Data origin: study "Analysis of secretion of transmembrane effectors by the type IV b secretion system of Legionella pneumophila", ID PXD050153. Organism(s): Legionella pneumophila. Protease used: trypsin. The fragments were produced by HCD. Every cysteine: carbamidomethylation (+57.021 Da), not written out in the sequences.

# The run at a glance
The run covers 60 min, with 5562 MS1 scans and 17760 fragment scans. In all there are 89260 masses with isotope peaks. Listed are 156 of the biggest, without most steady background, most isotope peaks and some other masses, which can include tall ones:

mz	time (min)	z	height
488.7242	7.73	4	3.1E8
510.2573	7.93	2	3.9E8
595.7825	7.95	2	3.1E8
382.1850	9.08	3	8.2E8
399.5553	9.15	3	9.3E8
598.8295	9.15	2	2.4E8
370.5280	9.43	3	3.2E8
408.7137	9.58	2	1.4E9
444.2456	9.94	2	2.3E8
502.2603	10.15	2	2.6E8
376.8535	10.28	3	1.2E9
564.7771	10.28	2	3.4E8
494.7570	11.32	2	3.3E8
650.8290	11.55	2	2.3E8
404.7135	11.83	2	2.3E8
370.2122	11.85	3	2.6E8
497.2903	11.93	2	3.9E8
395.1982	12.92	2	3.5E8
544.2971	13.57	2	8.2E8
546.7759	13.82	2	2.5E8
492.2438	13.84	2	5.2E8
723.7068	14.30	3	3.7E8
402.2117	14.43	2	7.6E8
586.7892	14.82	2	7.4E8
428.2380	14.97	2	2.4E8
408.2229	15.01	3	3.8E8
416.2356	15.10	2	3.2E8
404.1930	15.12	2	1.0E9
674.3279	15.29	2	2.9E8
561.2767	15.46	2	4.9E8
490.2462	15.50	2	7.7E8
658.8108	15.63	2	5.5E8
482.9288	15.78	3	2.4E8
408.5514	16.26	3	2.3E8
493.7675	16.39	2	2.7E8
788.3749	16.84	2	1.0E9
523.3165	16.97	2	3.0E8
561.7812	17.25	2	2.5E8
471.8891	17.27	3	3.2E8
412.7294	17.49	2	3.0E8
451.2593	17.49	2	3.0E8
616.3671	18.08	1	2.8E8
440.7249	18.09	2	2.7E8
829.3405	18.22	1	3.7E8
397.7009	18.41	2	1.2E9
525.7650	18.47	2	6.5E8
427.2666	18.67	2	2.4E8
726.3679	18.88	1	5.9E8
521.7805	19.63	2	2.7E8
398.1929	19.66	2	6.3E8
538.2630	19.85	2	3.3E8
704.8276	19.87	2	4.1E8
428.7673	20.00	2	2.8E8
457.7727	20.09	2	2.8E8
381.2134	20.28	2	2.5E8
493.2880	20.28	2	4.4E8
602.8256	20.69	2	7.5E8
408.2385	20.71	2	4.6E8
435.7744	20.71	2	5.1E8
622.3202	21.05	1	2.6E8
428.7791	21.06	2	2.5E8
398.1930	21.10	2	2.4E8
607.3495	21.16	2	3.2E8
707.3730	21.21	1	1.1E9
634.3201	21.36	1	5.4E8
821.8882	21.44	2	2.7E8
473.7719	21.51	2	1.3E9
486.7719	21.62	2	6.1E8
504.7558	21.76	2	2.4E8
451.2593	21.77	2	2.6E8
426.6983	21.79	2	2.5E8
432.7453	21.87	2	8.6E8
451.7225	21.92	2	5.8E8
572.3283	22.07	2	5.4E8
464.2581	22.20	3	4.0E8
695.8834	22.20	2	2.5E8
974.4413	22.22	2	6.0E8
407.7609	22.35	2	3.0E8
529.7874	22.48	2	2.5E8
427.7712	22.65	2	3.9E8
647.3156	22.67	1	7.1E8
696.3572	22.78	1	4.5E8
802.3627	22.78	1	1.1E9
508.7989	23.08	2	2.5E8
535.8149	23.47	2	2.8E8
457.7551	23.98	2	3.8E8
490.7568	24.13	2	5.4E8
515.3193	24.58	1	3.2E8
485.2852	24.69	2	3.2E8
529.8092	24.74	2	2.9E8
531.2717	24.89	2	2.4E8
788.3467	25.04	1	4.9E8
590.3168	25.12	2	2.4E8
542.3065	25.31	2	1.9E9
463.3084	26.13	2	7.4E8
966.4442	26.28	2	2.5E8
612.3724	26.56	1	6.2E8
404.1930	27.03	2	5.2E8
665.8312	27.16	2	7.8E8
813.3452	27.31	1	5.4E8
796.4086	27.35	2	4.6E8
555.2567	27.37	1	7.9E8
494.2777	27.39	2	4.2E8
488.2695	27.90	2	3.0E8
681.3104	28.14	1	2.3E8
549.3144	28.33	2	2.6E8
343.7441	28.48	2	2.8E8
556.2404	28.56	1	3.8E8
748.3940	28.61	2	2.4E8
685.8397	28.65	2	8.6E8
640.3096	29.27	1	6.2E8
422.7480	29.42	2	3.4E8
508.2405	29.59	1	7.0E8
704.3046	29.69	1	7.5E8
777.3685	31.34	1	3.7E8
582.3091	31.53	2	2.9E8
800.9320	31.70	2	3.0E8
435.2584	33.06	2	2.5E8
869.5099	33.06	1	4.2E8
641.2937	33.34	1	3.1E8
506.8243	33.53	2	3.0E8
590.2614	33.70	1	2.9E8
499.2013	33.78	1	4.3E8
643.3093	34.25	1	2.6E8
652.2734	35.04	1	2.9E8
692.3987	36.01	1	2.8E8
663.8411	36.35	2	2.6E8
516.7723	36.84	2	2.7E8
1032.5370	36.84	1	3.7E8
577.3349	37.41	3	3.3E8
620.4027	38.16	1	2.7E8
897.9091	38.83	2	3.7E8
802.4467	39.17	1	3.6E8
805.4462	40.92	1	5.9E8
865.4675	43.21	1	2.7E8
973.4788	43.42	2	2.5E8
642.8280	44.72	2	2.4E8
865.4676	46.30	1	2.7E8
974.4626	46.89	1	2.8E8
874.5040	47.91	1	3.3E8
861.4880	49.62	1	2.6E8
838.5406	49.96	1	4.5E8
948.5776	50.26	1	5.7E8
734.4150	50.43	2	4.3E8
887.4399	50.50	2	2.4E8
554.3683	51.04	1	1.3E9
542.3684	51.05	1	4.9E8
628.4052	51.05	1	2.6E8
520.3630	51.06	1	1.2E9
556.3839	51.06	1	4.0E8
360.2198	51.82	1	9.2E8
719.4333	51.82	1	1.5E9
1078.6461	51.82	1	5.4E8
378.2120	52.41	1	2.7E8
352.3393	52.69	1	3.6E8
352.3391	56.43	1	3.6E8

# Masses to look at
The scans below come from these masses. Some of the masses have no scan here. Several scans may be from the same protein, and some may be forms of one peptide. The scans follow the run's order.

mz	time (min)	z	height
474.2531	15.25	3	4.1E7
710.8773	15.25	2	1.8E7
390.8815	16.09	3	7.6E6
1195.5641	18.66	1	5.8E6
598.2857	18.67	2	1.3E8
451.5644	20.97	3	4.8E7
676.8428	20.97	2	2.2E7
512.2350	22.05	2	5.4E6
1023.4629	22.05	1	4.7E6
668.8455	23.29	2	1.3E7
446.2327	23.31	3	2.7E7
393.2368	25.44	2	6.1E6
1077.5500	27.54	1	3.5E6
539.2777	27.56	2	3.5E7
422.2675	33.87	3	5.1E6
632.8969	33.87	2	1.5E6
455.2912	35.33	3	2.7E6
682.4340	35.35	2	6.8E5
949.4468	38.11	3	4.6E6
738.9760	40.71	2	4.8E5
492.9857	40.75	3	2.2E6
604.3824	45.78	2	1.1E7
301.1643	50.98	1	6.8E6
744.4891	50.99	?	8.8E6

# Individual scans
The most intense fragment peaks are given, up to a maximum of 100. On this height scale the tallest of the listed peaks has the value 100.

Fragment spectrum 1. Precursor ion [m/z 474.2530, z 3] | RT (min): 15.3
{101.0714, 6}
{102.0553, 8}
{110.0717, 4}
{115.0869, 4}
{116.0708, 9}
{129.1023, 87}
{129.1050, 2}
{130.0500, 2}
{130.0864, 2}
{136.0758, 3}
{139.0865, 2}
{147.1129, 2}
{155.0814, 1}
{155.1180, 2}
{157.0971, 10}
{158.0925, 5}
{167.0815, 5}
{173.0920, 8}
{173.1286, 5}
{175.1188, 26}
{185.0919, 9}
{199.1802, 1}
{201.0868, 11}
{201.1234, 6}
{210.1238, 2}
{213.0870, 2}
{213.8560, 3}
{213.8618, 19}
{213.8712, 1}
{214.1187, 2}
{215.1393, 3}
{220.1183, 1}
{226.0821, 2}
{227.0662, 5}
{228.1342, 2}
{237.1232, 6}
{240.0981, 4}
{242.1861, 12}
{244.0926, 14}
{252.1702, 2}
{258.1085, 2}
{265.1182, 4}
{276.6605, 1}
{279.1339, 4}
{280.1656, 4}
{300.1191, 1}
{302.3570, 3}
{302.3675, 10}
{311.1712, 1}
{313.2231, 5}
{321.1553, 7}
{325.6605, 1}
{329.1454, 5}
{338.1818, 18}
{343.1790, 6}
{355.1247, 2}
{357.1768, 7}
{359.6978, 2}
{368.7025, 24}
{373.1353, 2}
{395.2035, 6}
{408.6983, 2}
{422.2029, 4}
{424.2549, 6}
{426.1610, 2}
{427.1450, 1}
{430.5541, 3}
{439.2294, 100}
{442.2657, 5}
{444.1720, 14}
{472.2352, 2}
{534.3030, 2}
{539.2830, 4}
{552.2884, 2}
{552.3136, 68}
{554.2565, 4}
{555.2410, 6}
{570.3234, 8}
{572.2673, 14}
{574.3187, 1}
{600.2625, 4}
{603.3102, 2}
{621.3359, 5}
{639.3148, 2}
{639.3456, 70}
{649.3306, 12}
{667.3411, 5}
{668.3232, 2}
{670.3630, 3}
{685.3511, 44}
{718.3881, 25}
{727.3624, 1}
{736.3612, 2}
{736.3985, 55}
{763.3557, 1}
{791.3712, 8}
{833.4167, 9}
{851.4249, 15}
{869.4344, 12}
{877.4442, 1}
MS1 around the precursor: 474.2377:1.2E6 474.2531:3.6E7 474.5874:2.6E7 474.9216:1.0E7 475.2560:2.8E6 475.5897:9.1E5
Peak assignments: 101.0714 is imm. Q, 102.0553 is imm. E, 136.0758 is imm. Y, 157.0971 is PS-CO internal, 158.0925 is y1-NH3, 167.0815 is PS-H2O internal, 173.0920 is AE-CO internal, 173.1286 is SI-CO internal, 175.1188 is y1, 185.0919 is PS internal, 201.0868 is AE internal, 201.1234 is SI internal, 213.0870 is DP internal, 215.1393 is IT internal, 220.1183 is y3²⁺, 237.1232 is TY-CO internal, 240.0981 is EQ-H2O internal, 242.1861 is b2, 244.0926 is QD internal, 258.1085 is EQ internal, 265.1182 is TY internal, 276.6605 is y4²⁺, 300.1191 is DPS internal, 311.1712 is y5-H2O²⁺, 313.2231 is b3, 321.1553 is y2-NH3, 329.1454 is AEQ internal, 338.1818 is y2, 343.1790 is b6²⁺, 355.1247 is EQD-H2O internal, 359.6978 is y6-H2O²⁺, 368.7025 is y6²⁺, 373.1353 is EQD internal, 422.2029 is y3-NH3, 424.2549 is b4-H2O, 439.2294 is y3, 442.2657 is b4, 444.1720 is AEQD internal, 534.3030 is y4-H2O, 552.3136 is y4, 570.3234 is b5, 621.3359 is y5-H2O, 639.3456 is y5, 667.3411 is b6-H2O, 668.3232 is b6-NH3, 685.3511 is b6, 718.3881 is y6-H2O, 736.3985 is y6, 833.4167 is y7-H2O, 851.4249 is y7, 869.4344 is b8
Candidate: LKAEQDPSITYR
Match confidence: good
From: Succinate dehydrogenase iron-sulfur subunit (JBJ86_08280, A0AAN5PJA6)

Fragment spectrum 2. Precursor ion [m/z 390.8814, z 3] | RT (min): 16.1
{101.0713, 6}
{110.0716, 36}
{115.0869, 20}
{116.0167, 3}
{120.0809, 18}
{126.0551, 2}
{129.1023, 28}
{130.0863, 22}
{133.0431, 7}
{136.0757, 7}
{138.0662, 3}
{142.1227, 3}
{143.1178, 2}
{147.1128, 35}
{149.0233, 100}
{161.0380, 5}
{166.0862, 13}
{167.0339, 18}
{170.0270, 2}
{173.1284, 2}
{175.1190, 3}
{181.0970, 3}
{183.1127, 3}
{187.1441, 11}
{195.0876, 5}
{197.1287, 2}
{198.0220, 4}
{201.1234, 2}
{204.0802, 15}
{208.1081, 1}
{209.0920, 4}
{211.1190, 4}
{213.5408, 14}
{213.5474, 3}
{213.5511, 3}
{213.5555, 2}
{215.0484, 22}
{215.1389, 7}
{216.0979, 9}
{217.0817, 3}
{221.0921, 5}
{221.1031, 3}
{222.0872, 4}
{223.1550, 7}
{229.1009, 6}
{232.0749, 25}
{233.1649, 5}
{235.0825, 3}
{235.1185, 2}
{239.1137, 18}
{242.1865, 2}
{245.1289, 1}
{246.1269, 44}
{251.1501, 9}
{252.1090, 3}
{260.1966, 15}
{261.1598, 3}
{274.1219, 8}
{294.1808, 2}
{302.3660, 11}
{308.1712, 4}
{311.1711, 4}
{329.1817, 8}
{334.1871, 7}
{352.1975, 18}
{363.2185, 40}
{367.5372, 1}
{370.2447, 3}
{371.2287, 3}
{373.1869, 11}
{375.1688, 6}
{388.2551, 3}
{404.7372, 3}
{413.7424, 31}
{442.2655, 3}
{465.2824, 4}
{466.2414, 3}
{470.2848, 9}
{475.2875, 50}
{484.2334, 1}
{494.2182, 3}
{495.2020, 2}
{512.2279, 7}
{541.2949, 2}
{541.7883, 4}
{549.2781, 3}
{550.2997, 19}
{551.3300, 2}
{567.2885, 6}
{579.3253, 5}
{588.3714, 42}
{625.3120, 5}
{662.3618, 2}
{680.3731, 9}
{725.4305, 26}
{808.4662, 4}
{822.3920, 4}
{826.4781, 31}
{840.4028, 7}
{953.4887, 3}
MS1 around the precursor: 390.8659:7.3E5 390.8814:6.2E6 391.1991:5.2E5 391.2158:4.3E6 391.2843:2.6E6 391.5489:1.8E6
Peak assignments: 101.0713 is imm. Q, 110.0716 is imm. H, 129.1023 is y1-H2O, 130.0863 is y1-NH3, 133.0431 is imm. C(cam), 147.1128 is y1, 173.1284 is IS-CO internal, 183.1127 is IS-H2O internal, 187.1441 is IT-CO internal, 197.1287 is IT-H2O internal, 201.1234 is IS internal, 204.0802 is a2, 211.1190 is TH-CO internal, 215.1389 is IT internal, 216.0979 is SQ internal, 221.1031 is TH-H2O internal, 223.1550 is HI-CO internal, 232.0749 is b2, 239.1137 is TH internal, 242.1865 is y2-H2O, 246.1269 is CI-CO internal, 251.1501 is HI internal, 260.1966 is y2, 274.1219 is CI internal, 311.1711 is ISQ-H2O internal, 329.1817 is ISQ internal, 334.1871 is ITH-H2O internal, 352.1975 is ITH internal, 363.2185 is y6²⁺, 370.2447 is y3-H2O, 371.2287 is y3-NH3, 375.1688 is CIT internal, 388.2551 is y3, 404.7372 is y7-H2O²⁺, 413.7424 is y7²⁺, 442.2655 is ISQL internal, 465.2824 is ITHI internal, 466.2414 is HISQ internal, 470.2848 is y8²⁺, 475.2875 is y4, 512.2279 is CITH internal, 541.2949 is y9-H2O²⁺, 541.7883 is y9-NH3²⁺, 550.2997 is y9²⁺, 588.3714 is y5, 725.4305 is y6, 808.4662 is y7-H2O, 826.4781 is y7
Candidate: ACITHISQLK
Match confidence: tentative
Next best: ACITHLSQLK (tentative)
From: Succinate dehydrogenase iron-sulfur subunit (JBJ86_08280, A0AAN5PJA6)

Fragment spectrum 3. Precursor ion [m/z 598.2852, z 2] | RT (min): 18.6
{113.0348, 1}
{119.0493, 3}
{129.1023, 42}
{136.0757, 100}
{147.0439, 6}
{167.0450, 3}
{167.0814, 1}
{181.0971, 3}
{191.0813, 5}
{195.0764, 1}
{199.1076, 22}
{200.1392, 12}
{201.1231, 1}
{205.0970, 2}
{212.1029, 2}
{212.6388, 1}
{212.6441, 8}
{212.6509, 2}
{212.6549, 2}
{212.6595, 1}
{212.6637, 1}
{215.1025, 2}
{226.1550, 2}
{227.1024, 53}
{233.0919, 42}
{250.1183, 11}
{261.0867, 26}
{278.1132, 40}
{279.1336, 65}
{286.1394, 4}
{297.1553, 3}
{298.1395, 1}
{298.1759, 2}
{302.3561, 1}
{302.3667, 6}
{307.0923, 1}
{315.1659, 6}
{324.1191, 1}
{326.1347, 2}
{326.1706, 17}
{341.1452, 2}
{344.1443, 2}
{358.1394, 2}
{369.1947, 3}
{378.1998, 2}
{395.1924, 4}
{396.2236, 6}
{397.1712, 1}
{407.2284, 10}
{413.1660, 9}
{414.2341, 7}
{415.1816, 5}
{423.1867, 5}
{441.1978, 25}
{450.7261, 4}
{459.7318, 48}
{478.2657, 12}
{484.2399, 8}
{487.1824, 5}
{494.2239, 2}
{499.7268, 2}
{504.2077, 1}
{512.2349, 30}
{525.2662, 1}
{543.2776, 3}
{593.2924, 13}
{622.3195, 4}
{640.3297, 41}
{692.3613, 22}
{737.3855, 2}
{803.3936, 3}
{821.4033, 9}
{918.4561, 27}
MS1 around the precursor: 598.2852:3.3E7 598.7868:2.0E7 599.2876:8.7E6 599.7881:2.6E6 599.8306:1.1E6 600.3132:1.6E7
Peak assignments: 136.0757 is imm. Y, 199.1076 is PE-CO internal, 200.1392 is AK internal, 212.1029 is NP internal, 215.1025 is VD internal, 226.1550 is KP internal, 227.1024 is PE internal, 250.1183 is a2, 261.0867 is b2-NH3, 278.1132 is b2, 279.1336 is y2, 286.1394 is VDA internal, 315.1659 is DAK internal, 326.1347 is EVD-H2O internal, 326.1706 is PEV internal, 341.1452 is NPE internal, 344.1443 is EVD internal, 358.1394 is b3-NH3, 407.2284 is y3, 414.2341 is VDAK internal, 415.1816 is EVDA internal, 441.1978 is PEVD internal, 450.7261 is y8-H2O²⁺, 459.7318 is y8²⁺, 478.2657 is y4, 487.1824 is b4-NH3, 504.2077 is b4, 512.2349 is PEVDA internal, 593.2924 is y5, 640.3297 is PEVDAK internal, 692.3613 is y6, 803.3936 is y7-H2O, 821.4033 is y7, 918.4561 is y8
Candidate: YNPEVDAKPY
Match confidence: firm
From: Succinate dehydrogenase iron-sulfur subunit (JBJ86_08280, A0AAN5PJA6)

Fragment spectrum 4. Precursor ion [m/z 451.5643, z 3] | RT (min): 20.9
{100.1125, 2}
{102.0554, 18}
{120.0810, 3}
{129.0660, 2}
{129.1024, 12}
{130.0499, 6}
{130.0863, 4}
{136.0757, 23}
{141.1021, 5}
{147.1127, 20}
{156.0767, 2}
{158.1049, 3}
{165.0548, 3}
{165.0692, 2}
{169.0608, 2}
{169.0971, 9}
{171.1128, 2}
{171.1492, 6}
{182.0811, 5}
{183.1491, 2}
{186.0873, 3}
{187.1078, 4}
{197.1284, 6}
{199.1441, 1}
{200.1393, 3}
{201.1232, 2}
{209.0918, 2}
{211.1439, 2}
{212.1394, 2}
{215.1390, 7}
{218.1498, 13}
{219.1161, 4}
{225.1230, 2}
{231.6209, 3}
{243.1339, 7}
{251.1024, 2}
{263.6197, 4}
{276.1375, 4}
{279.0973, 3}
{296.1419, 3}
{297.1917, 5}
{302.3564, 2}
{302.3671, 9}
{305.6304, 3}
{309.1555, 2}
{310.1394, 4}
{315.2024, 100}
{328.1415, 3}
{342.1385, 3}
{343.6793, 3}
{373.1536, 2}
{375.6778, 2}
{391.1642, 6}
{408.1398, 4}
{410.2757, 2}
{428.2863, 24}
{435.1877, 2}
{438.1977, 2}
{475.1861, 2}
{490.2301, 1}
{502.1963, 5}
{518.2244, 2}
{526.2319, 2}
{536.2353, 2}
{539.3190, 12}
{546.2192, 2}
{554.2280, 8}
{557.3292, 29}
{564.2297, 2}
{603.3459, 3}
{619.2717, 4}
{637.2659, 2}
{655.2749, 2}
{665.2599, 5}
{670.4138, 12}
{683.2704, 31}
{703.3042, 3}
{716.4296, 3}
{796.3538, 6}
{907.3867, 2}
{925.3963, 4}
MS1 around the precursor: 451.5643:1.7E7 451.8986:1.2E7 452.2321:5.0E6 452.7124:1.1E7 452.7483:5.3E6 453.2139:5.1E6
Peak assignments: 102.0554 is imm. E, 129.1024 is y1-H2O, 130.0863 is y1-NH3, 136.0757 is imm. Y, 141.1021 is PA-CO internal, 147.1127 is y1, 158.1049 is y3²⁺, 169.0971 is PA internal, 183.1491 is IP-CO internal, 200.1393 is y2-H2O, 201.1232 is y2-NH3, 211.1439 is IP internal, 212.1394 is b2-CH4SO, 215.1390 is EI-CO internal, 218.1498 is y2, 225.1230 is EI-H2O internal, 243.1339 is EI internal, 251.1024 is DY-CO internal, 276.1375 is b2, 279.0973 is DY internal, 297.1917 is y3-H2O, 315.2024 is y3, 342.1385 is b5²⁺, 373.1536 is b3-H2O, 391.1642 is b3, 408.1398 is DYE internal, 410.2757 is y4-H2O, 428.2863 is y4, 490.2301 is b4-CH4SO, 526.2319 is a4, 536.2353 is KDYE internal, 539.3190 is y5-H2O, 554.2280 is b4, 557.3292 is y5, 619.2717 is b5-CH4SO, 655.2749 is a5, 665.2599 is b5-H2O, 670.4138 is y6, 683.2704 is b5, 796.3538 is b6, 907.3867 is b7-H2O, 925.3963 is b7
Candidate: M[Oxidation]KDYEIEIPAK
Match confidence: firm
From: Succinate dehydrogenase iron-sulfur subunit (JBJ86_08280, A0AAN5PJA6)

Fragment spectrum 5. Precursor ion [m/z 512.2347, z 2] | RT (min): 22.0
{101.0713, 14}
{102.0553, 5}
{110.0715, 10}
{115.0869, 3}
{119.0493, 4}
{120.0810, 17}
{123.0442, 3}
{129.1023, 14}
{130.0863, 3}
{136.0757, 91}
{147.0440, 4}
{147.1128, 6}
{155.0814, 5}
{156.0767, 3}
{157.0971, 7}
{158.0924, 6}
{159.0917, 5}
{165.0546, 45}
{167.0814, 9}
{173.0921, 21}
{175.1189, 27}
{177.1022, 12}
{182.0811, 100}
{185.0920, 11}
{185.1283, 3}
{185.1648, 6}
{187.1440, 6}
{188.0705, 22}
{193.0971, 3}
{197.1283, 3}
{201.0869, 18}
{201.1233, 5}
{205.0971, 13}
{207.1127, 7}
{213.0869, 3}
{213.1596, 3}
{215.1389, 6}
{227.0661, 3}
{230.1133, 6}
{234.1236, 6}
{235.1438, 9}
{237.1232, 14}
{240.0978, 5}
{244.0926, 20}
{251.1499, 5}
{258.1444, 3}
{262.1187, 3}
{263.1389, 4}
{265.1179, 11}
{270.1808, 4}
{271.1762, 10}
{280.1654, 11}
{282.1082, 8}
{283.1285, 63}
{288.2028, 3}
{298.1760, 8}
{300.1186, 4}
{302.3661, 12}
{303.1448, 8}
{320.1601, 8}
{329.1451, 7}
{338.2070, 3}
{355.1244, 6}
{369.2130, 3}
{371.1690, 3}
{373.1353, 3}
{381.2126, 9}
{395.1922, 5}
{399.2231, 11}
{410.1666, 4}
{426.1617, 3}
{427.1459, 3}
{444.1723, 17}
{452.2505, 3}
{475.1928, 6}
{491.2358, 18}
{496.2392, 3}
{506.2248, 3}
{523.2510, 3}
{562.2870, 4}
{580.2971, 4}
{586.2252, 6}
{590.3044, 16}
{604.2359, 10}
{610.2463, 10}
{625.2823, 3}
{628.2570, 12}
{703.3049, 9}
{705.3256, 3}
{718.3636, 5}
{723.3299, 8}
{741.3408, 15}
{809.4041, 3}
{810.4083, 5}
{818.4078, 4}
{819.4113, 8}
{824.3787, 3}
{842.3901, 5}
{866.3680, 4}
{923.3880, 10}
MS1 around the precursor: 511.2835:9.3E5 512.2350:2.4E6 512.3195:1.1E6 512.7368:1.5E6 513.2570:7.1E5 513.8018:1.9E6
Peak assignments: 101.0713 is imm. Q, 102.0553 is imm. E, 136.0757 is imm. Y, 173.0921 is a2, 182.0811 is y1, 201.0869 is b2, 265.1179 is y2-H2O, 280.1654 is PSI-H2O internal, 282.1082 is DPS-H2O internal, 283.1285 is y2, 298.1760 is PSI internal, 300.1186 is DPS internal, 329.1451 is b3, 355.1244 is EQD-H2O internal, 373.1353 is EQD internal, 399.2231 is PSIT internal, 426.1617 is b4-H2O, 427.1459 is b4-NH3, 444.1723 is b4, 562.2870 is y5-H2O, 580.2971 is y5, 610.2463 is b6-H2O, 628.2570 is b6, 723.3299 is b7-H2O, 741.3408 is b7, 824.3787 is b8-H2O, 842.3901 is b8
Candidate: AEQDPSITY
Match confidence: firm
From: Succinate dehydrogenase iron-sulfur subunit (JBJ86_08280, A0AAN5PJA6)

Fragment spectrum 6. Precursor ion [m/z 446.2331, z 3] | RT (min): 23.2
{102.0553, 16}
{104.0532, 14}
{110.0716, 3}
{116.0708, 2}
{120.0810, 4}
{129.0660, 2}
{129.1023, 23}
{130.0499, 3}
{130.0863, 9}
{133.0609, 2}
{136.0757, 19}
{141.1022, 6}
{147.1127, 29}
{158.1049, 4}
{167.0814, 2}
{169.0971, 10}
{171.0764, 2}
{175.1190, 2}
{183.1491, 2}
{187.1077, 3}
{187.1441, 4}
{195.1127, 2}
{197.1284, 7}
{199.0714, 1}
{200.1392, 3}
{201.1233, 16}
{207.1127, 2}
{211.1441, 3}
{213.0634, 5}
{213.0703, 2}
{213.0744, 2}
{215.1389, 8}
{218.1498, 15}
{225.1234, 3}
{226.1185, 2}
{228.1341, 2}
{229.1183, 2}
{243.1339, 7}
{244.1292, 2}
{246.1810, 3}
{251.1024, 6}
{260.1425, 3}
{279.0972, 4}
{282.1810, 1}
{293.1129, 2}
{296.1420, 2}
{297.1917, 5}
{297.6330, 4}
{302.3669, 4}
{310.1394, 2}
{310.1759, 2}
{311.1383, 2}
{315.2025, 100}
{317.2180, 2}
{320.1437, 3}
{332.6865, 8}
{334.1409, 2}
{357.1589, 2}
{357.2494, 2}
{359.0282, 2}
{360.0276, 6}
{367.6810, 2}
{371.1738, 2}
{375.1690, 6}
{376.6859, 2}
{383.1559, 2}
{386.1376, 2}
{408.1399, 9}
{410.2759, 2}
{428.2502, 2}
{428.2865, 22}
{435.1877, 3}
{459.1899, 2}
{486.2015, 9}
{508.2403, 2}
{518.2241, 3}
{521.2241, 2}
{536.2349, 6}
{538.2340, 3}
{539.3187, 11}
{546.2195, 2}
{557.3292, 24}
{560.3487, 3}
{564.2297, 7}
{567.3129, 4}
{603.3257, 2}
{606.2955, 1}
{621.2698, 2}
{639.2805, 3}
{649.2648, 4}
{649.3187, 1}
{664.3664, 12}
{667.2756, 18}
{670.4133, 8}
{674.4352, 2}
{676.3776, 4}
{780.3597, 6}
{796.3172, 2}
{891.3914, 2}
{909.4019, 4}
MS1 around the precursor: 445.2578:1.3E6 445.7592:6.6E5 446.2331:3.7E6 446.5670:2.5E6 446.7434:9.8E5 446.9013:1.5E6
Against scan 4, the neutral mass is about 15.99 Da lighter. Recurring here: scan 4's y1, y2, y3, y3²⁺, y4, y5 and y6. Moved by the same mass, divided by the ion's charge: that scan's b2 to 260.1425, b3 to 375.1690, b4 to 538.2340, b5 to 667.2756, b5²⁺ to 334.1409.
Peak assignments: 102.0553 is imm. E, 104.0532 is imm. M, 129.1023 is y1-H2O, 130.0863 is y1-NH3, 136.0757 is imm. Y, 141.1022 is PA-CO internal, 147.1127 is y1, 158.1049 is y3²⁺, 169.0971 is PA internal, 183.1491 is IP-CO internal, 200.1392 is y2-H2O, 201.1233 is y2-NH3, 211.1441 is IP internal, 215.1389 is EI-CO internal, 218.1498 is y2, 225.1234 is EI-H2O internal, 243.1339 is EI internal, 244.1292 is KD internal, 251.1024 is DY-CO internal, 260.1425 is b2, 279.0972 is DY internal, 282.1810 is IPA internal, 293.1129 is YE internal, 297.1917 is y3-H2O, 315.2025 is y3, 334.1409 is b5²⁺, 357.1589 is b3-H2O, 375.1690 is b3, 408.1399 is DYE internal, 410.2759 is y4-H2O, 428.2865 is y4, 521.2241 is DYEI internal, 536.2349 is KDYE internal, 538.2340 is b4, 539.3187 is y5-H2O, 557.3292 is y5, 603.3257 is y10²⁺, 639.2805 is a5, 649.2648 is b5-H2O, 667.2756 is b5, 670.4133 is y6, 780.3597 is b6, 891.3914 is b7-H2O, 909.4019 is b7
Candidate: MKDYEIEIPAK
Match confidence: firm
From: Succinate dehydrogenase iron-sulfur subunit (JBJ86_08280, A0AAN5PJA6)

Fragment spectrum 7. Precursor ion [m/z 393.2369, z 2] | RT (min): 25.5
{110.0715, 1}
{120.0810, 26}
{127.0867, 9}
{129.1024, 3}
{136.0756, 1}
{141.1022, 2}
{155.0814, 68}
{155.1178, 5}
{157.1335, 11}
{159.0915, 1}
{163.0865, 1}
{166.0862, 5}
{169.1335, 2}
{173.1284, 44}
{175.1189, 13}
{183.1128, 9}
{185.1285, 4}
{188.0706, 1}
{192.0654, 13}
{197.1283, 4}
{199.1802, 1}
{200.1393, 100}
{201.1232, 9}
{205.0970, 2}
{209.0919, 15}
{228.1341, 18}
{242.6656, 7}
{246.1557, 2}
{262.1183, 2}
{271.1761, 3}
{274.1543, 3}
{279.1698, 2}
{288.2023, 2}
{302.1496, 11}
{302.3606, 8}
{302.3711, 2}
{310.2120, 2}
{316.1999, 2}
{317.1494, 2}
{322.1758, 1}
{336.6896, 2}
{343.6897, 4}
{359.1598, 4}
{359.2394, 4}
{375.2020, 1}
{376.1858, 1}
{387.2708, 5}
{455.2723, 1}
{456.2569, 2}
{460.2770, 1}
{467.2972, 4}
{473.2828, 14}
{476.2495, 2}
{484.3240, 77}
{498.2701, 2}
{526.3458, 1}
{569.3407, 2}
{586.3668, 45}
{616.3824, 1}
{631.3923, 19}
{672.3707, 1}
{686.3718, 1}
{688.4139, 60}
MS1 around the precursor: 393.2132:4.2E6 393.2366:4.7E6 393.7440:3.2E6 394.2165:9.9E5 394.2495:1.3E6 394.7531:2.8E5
Peak assignments: 120.0810 is imm. F, 127.0867 is a2, 155.0814 is b2, 169.1335 is PV-CO internal, 175.1189 is y1, 197.1283 is PV internal, 205.0970 is GF internal, 242.6656 is y4²⁺, 271.1761 is y2-NH3, 274.1543 is a3, 288.2023 is y2, 302.1496 is b3, 310.2120 is PVI internal, 316.1999 is y5²⁺, 387.2708 is y3, 467.2972 is y4-NH3, 484.3240 is y4, 498.2701 is b5, 631.3923 is y5, 688.4139 is y6
Candidate: PGFPVIR
Match confidence: firm
From: Succinate dehydrogenase iron-sulfur subunit (JBJ86_08280, A0AAN5PJA6)

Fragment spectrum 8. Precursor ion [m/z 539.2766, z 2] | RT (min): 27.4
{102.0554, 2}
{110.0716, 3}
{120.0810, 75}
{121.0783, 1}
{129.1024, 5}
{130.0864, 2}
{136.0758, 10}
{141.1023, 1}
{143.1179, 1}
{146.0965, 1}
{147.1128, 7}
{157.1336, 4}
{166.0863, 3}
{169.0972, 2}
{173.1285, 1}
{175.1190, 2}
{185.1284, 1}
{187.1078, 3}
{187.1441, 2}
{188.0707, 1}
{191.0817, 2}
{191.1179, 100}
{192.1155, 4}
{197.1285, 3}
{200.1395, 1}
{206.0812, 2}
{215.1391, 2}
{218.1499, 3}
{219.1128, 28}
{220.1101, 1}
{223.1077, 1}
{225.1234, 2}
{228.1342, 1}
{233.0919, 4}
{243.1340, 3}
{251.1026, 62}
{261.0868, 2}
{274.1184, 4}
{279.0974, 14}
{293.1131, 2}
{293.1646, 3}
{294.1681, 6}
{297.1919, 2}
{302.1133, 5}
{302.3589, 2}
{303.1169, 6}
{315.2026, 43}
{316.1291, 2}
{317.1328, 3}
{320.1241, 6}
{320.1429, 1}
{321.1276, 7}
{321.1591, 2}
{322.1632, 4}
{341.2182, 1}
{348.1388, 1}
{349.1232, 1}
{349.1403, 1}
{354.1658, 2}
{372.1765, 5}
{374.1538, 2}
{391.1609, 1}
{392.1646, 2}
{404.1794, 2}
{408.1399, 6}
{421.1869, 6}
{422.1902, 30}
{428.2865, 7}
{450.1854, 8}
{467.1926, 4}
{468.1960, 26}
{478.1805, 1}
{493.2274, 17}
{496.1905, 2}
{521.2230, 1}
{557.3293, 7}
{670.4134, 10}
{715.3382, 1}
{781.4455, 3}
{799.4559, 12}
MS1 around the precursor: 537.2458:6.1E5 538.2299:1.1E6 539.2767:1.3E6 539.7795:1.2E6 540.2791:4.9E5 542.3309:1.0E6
Against scan 6, this peptide measures about 259.14 Da lighter. Recurring here: that scan's y1, y2, y3, y4, y5 and y6. Shifted by that mass: scan 6's b4 to 279.0974 (b2 here), b5 to 408.1399 (b3 here), b6 to 521.2230 (b4 here).
Peak assignments: 102.0554 is imm. E, 129.1024 is y1-H2O, 130.0864 is y1-NH3, 136.0758 is imm. Y, 147.1128 is y1, 200.1395 is y2-H2O, 218.1499 is y2, 251.1026 is a2, 261.0868 is b2-H2O, 279.0974 is b2, 297.1919 is y3-H2O, 315.2026 is y3, 354.1658 is EIE-H2O internal, 372.1765 is EIE internal, 408.1399 is b3, 428.2865 is y4, 493.2274 is a4, 521.2230 is b4, 557.3293 is y5, 670.4134 is y6, 781.4455 is y7-H2O, 799.4559 is y7
Candidate: DYEIEIPAK
Match confidence: firm
From: Succinate dehydrogenase iron-sulfur subunit (JBJ86_08280, A0AAN5PJA6)

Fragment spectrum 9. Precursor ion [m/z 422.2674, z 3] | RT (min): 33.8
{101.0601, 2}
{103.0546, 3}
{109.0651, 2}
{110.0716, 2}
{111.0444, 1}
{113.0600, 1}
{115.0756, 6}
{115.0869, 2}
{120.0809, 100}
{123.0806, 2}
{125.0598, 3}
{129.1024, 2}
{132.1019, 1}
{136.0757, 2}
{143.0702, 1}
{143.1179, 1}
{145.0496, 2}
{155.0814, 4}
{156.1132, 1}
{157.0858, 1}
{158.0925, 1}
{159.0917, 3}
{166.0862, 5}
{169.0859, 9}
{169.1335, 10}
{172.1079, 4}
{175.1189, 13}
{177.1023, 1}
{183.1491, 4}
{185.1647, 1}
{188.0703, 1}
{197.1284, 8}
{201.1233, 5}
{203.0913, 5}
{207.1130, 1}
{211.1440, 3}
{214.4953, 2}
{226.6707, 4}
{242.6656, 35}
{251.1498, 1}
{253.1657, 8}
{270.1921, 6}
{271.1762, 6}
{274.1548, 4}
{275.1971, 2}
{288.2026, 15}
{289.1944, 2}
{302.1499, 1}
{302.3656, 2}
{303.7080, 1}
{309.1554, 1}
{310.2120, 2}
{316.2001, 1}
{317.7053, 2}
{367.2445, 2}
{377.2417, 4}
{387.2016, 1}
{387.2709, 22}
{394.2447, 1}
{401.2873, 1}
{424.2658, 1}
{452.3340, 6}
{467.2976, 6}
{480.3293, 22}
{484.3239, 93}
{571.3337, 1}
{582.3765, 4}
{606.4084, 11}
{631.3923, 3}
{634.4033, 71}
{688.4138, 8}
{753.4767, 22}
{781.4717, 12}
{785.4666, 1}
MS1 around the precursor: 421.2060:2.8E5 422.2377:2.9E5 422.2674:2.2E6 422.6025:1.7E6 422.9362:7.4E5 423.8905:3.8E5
Against scan 7, this peptide measures about 479.32 Da heavier. Recurring here: that scan's y1, y2, y3, y4, y4²⁺, y5, y5²⁺ and y6. Shifted by that mass: that scan's b2 to 634.4033 (b6 here), b3 to 781.4717 (b7 here).
Peak assignments: 120.0809 is imm. F, 155.0814 is PG internal, 158.0925 is y1-NH3, 169.1335 is PV-CO internal, 175.1189 is y1, 183.1491 is PL-CO internal, 197.1284 is PV internal, 211.1440 is PL internal, 242.6656 is y4²⁺, 253.1657 is b2-NH3, 270.1921 is b2, 271.1762 is y2-NH3, 288.2026 is y2, 289.1944 is b5²⁺, 302.1499 is PGF internal, 310.2120 is PVI internal, 316.2001 is y5²⁺, 317.7053 is b6²⁺, 367.2445 is b3, 387.2709 is y3, 452.3340 is a4, 467.2976 is y4-NH3, 480.3293 is b4, 484.3239 is y4, 606.4084 is a6, 631.3923 is y5, 634.4033 is b6, 688.4138 is y6, 753.4767 is a7, 781.4717 is b7, 785.4666 is y7
Candidate: IRPLPGFPVIR
Match confidence: firm
From: Succinate dehydrogenase iron-sulfur subunit (JBJ86_08280, A0AAN5PJA6)

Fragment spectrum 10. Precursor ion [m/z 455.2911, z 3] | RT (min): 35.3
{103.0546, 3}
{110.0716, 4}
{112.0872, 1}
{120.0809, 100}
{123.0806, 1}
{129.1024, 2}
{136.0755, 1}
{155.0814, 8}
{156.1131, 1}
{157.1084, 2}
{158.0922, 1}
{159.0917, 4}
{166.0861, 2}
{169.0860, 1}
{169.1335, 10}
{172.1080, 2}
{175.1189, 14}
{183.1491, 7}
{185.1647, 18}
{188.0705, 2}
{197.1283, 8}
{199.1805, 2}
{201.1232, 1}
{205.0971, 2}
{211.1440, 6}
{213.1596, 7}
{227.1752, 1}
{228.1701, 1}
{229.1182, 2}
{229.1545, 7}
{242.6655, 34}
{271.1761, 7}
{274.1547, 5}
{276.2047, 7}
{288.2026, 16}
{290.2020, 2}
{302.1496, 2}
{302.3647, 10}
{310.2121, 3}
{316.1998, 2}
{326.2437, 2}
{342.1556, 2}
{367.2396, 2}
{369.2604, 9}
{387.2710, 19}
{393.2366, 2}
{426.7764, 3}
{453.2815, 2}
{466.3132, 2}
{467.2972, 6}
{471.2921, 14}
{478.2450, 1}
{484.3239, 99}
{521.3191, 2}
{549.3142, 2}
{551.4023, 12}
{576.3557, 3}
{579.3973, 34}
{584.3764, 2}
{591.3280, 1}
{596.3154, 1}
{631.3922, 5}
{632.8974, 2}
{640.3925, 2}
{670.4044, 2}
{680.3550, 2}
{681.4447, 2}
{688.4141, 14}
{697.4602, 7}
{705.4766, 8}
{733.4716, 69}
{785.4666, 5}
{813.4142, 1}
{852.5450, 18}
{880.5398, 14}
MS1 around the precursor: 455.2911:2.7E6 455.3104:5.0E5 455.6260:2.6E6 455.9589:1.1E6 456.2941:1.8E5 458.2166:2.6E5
Compared with scan 9, this peptide measures about 99.07 Da heavier. The peaks in common include that scan's y2, y3, y4, y4²⁺, y5, y5²⁺, y6 and y7. Shifted by that mass, divided by the ion's charge: that scan's b2 to 369.2604 (b3 here), b3 to 466.3132 (b4 here), b4 to 579.3973 (b5 here), b6 to 733.4716 (b7 here), b6²⁺ to 367.2396 (b7²⁺ here).
Peak assignments: 112.0872 is imm. R-NH3, 120.0809 is imm. F, 155.0814 is PG internal, 157.1084 is y1-H2O, 158.0922 is y1-NH3, 169.1335 is PV-CO internal, 175.1189 is y1, 183.1491 is PL-CO internal, 185.1647 is a2, 197.1283 is PV internal, 205.0971 is GF internal, 211.1440 is PL internal, 213.1596 is b2, 242.6655 is y4²⁺, 271.1761 is y2-NH3, 288.2026 is y2, 290.2020 is b5²⁺, 302.1496 is PGF internal, 310.2121 is PVI internal, 316.1998 is y5²⁺, 367.2396 is b7²⁺, 369.2604 is b3, 387.2710 is y3, 393.2366 is y7²⁺, 466.3132 is b4, 467.2972 is y4-NH3, 484.3239 is y4, 551.4023 is a5, 576.3557 is y10²⁺, 579.3973 is b5, 631.3922 is y5, 632.8974 is y11²⁺, 688.4141 is y6, 705.4766 is a7, 733.4716 is b7, 785.4666 is y7, 852.5450 is a8, 880.5398 is b8
Candidate: VIRPLPGFPVIR
Match confidence: firm
From: Succinate dehydrogenase iron-sulfur subunit (JBJ86_08280, A0AAN5PJA6)

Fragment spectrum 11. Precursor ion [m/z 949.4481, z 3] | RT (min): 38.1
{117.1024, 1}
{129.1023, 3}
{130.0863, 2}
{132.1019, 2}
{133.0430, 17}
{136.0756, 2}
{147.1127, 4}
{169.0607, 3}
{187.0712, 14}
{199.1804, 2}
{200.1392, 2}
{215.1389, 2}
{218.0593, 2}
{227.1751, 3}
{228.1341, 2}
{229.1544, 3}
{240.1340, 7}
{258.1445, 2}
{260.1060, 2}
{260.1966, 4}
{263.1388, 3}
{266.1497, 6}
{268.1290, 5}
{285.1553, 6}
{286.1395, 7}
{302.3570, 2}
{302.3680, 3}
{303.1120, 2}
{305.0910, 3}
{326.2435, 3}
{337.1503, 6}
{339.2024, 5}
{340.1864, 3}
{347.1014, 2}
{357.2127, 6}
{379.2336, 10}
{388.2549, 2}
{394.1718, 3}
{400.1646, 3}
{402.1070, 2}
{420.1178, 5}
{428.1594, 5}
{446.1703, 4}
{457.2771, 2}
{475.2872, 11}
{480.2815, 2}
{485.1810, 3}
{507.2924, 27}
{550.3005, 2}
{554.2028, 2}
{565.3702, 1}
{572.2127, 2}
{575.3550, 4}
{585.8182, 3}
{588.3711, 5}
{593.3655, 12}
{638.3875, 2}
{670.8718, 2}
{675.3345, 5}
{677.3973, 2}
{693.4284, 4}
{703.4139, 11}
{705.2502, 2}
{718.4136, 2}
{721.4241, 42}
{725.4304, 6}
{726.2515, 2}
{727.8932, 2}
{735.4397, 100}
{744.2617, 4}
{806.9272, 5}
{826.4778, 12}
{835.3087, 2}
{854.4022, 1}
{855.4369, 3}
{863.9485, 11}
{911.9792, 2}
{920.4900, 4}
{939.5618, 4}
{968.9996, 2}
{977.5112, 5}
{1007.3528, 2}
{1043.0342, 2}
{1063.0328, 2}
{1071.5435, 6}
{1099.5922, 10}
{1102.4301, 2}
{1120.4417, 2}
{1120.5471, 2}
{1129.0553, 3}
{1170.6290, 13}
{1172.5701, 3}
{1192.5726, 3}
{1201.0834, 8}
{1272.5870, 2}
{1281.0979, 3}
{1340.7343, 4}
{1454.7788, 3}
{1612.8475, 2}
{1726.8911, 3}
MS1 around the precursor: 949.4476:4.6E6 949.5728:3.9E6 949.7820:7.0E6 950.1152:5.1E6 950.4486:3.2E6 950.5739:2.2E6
Peak assignments: 129.1023 is y1-H2O, 130.0863 is y1-NH3, 133.0430 is imm. C(cam), 147.1127 is y1, 169.0607 is b2-H2O, 187.0712 is b2, 258.1445 is a3, 260.1966 is y2, 268.1290 is b3-H2O, 285.1553 is ING internal, 286.1395 is b3, 303.1120 is GMN internal, 305.0910 is CGS internal, 388.2549 is y3, 420.1178 is CGSD internal, 428.1594 is b4-H2O, 446.1703 is b4, 457.2771 is y4-H2O, 475.2872 is y4, 485.1810 is b5-H2O, 550.3005 is y9²⁺, 572.2127 is b6-H2O, 585.8182 is y10²⁺, 588.3711 is y5, 670.8718 is y12²⁺, 705.2502 is b7, 725.4304 is y6, 727.8932 is y13²⁺, 744.2617 is b8-H2O, 806.9272 is y15²⁺, 826.4778 is y7, 854.4022 is y24³⁺, 855.4369 is y16-NH3²⁺, 863.9485 is y16²⁺, 911.9792 is y17-NH3²⁺, 920.4900 is y17²⁺, 939.5618 is y8, 968.9996 is y18-NH3²⁺, 977.5112 is y18²⁺, 1007.3528 is b10, 1043.0342 is y19²⁺, 1063.0328 is y20-NH3²⁺, 1071.5435 is y20²⁺, 1099.5922 is y9, 1102.4301 is b11-H2O, 1120.4417 is b11, 1120.5471 is y21-NH3²⁺, 1129.0553 is y21²⁺, 1170.6290 is y10, 1172.5701 is y22²⁺, 1192.5726 is y23-NH3²⁺, 1201.0834 is y23²⁺, 1272.5870 is y24-NH3²⁺, 1281.0979 is y24²⁺, 1340.7343 is y12, 1454.7788 is y13, 1612.8475 is y15, 1726.8911 is y16
Candidate: EGVCGSDGMNINGTNGLACITHISQLK
Match confidence: tentative
Next best: EGVCGSDGMNINGTNGLACITHLSQLK (tentative)
From: Succinate dehydrogenase iron-sulfur subunit (JBJ86_08280, A0AAN5PJA6)

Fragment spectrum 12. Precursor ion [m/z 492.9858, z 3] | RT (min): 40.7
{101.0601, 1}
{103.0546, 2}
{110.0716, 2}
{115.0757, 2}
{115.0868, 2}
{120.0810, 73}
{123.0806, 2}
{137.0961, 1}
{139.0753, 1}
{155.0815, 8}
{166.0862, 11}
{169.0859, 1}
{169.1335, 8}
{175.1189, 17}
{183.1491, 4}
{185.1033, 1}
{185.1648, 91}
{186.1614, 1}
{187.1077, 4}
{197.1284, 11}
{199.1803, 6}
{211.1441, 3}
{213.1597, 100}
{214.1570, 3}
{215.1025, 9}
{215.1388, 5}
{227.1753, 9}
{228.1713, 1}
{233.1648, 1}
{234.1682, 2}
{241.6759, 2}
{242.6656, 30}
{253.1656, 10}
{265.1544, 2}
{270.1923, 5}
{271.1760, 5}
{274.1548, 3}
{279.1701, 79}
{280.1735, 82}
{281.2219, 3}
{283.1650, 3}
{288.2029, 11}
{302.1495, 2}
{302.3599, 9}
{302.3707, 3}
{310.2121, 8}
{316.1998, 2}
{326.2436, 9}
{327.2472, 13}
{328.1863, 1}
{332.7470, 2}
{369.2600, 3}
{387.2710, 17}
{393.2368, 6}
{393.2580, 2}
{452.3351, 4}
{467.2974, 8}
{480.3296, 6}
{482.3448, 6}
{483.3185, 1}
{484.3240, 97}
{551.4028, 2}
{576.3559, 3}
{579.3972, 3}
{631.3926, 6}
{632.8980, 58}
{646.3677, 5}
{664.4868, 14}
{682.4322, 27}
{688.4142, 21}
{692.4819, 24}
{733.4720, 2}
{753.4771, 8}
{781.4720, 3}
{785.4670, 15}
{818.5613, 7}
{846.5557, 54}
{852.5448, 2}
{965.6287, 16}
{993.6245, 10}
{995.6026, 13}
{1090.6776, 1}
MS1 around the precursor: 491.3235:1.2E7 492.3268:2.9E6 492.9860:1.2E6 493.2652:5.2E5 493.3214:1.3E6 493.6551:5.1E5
Against scan 10, the neutral mass is about 113.08 Da heavier. Shared peaks include that scan's y4²⁺, y5, y5²⁺, y6, y7, y7²⁺, y10²⁺ and y11²⁺. Shifted by that mass: that scan's b2 to 326.2436 (b3 here), b3 to 482.3448 (b4 here), b4 to 579.3972 (b5 here), b5 to 692.4819 (b6 here), b7 to 846.5557 (b8 here).
Peak assignments: 120.0810 is imm. F, 155.0815 is PG internal, 169.1335 is PV-CO internal, 175.1189 is y1, 183.1491 is PL-CO internal, 185.1648 is a2, 197.1284 is PV internal, 211.1441 is PL internal, 213.1597 is b2, 233.1648 is b4-NH3²⁺, 241.6759 is b4²⁺, 242.6656 is y4²⁺, 270.1923 is y2-H2O, 271.1760 is y2-NH3, 288.2029 is y2, 302.1495 is PGF internal, 310.2121 is PVI internal, 316.1998 is y5²⁺, 326.2436 is b3, 369.2600 is y3-H2O, 387.2710 is y3, 393.2368 is y7²⁺, 467.2974 is y4-NH3, 480.3296 is IRPL internal, 482.3448 is b4, 484.3240 is y4, 551.4028 is a5, 576.3559 is y10²⁺, 579.3972 is b5, 631.3926 is y5, 632.8980 is y11²⁺, 664.4868 is a6, 682.4322 is y12²⁺, 688.4142 is y6, 692.4819 is b6, 785.4670 is y7, 818.5613 is a8, 846.5557 is b8, 965.6287 is a9, 993.6245 is b9, 995.6026 is y9, 1090.6776 is b10
Candidate: IVIRPLPGFPVIR
Match confidence: firm
From: Succinate dehydrogenase iron-sulfur subunit (JBJ86_08280, A0AAN5PJA6)

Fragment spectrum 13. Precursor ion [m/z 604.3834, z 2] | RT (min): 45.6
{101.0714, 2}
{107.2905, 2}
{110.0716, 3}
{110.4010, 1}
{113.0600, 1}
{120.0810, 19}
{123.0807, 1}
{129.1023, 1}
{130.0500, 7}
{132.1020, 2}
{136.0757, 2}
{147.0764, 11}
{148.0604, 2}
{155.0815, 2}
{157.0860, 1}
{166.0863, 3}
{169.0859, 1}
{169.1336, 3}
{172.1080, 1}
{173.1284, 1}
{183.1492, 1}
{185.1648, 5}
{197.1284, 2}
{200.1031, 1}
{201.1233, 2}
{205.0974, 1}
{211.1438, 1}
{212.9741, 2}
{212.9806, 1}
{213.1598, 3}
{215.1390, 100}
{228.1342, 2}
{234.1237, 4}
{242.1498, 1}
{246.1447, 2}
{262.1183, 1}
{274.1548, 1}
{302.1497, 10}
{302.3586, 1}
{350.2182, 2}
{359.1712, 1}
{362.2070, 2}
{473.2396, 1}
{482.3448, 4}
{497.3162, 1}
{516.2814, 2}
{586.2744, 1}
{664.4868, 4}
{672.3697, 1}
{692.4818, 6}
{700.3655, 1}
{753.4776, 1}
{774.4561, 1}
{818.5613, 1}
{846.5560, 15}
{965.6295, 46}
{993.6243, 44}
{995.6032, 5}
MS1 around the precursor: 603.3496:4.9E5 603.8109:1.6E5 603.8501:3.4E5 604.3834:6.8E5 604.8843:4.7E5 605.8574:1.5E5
Against scan 12, the neutral mass is about 269.18 Da lighter. The peaks in common include scan 12's b2, b4, b6, b8 and b9. Moved by the same mass: scan 12's y4 to 215.1390 (y2 here), y5 to 362.2070 (y3 here), y7 to 516.2814 (y5 here).
Peak assignments: 120.0810 is imm. F, 155.0815 is PG internal, 183.1492 is PL-CO internal, 185.1648 is a2, 197.1284 is y2-H2O, 205.0974 is GF internal, 211.1438 is PL internal, 213.1598 is b2, 215.1390 is y2, 302.1497 is PGF internal, 362.2070 is y3, 482.3448 is b4, 497.3162 is b9²⁺, 516.2814 is y5, 664.4868 is a6, 692.4818 is b6, 818.5613 is a8, 846.5560 is b8, 965.6295 is a9, 993.6243 is b9, 995.6032 is y9
Candidate: IVIRPLPGFPV
Match confidence: firm
From: Succinate dehydrogenase iron-sulfur subunit (JBJ86_08280, A0AAN5PJA6)

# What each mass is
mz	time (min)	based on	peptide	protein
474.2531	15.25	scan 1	LKAEQDPSITYR	Succinate dehydrogenase iron-sulfur subunit (A0AAN5PJA6)
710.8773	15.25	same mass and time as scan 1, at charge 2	LKAEQDPSITYR	Succinate dehydrogenase iron-sulfur subunit (A0AAN5PJA6)
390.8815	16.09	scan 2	ACITHISQLK (I or L uncertain)	Succinate dehydrogenase iron-sulfur subunit (A0AAN5PJA6)
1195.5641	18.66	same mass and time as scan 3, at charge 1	YNPEVDAKPY	Succinate dehydrogenase iron-sulfur subunit (A0AAN5PJA6)
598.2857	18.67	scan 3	YNPEVDAKPY	Succinate dehydrogenase iron-sulfur subunit (A0AAN5PJA6)
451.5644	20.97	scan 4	M[Oxidation]KDYEIEIPAK	Succinate dehydrogenase iron-sulfur subunit (A0AAN5PJA6)
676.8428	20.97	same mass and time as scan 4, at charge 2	M[Oxidation]KDYEIEIPAK	Succinate dehydrogenase iron-sulfur subunit (A0AAN5PJA6)
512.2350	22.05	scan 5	AEQDPSITY	Succinate dehydrogenase iron-sulfur subunit (A0AAN5PJA6)
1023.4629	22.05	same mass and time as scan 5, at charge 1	AEQDPSITY	Succinate dehydrogenase iron-sulfur subunit (A0AAN5PJA6)
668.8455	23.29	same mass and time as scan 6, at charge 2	MKDYEIEIPAK	Succinate dehydrogenase iron-sulfur subunit (A0AAN5PJA6)
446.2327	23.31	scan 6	MKDYEIEIPAK	Succinate dehydrogenase iron-sulfur subunit (A0AAN5PJA6)
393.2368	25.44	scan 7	PGFPVIR	Succinate dehydrogenase iron-sulfur subunit (A0AAN5PJA6)
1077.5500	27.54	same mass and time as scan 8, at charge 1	DYEIEIPAK	Succinate dehydrogenase iron-sulfur subunit (A0AAN5PJA6)
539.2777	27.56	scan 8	DYEIEIPAK	Succinate dehydrogenase iron-sulfur subunit (A0AAN5PJA6)
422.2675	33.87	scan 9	IRPLPGFPVIR	Succinate dehydrogenase iron-sulfur subunit (A0AAN5PJA6)
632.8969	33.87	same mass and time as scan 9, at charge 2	IRPLPGFPVIR	Succinate dehydrogenase iron-sulfur subunit (A0AAN5PJA6)
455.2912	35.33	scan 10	VIRPLPGFPVIR	Succinate dehydrogenase iron-sulfur subunit (A0AAN5PJA6)
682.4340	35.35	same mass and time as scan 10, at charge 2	VIRPLPGFPVIR	Succinate dehydrogenase iron-sulfur subunit (A0AAN5PJA6)
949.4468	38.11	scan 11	EGVCGSDGMNINGTNGLACITHISQLK (I or L uncertain)	Succinate dehydrogenase iron-sulfur subunit (A0AAN5PJA6)
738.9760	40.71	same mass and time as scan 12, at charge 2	IVIRPLPGFPVIR	Succinate dehydrogenase iron-sulfur subunit (A0AAN5PJA6)
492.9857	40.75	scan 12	IVIRPLPGFPVIR	Succinate dehydrogenase iron-sulfur subunit (A0AAN5PJA6)
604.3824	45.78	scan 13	IVIRPLPGFPV	Succinate dehydrogenase iron-sulfur subunit (A0AAN5PJA6)
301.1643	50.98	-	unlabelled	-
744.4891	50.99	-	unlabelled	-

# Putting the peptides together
- Scans 1, 2, 3, 4, 5, 6, 7, 8, 9, 10, 11, 12 and 13: 12 peptides of Succinate dehydrogenase iron-sulfur subunit (JBJ86_08280, A0AAN5PJA6). These scans cover residues 14-34, 46-57, 62-88 and 92-104 of its 240 residues.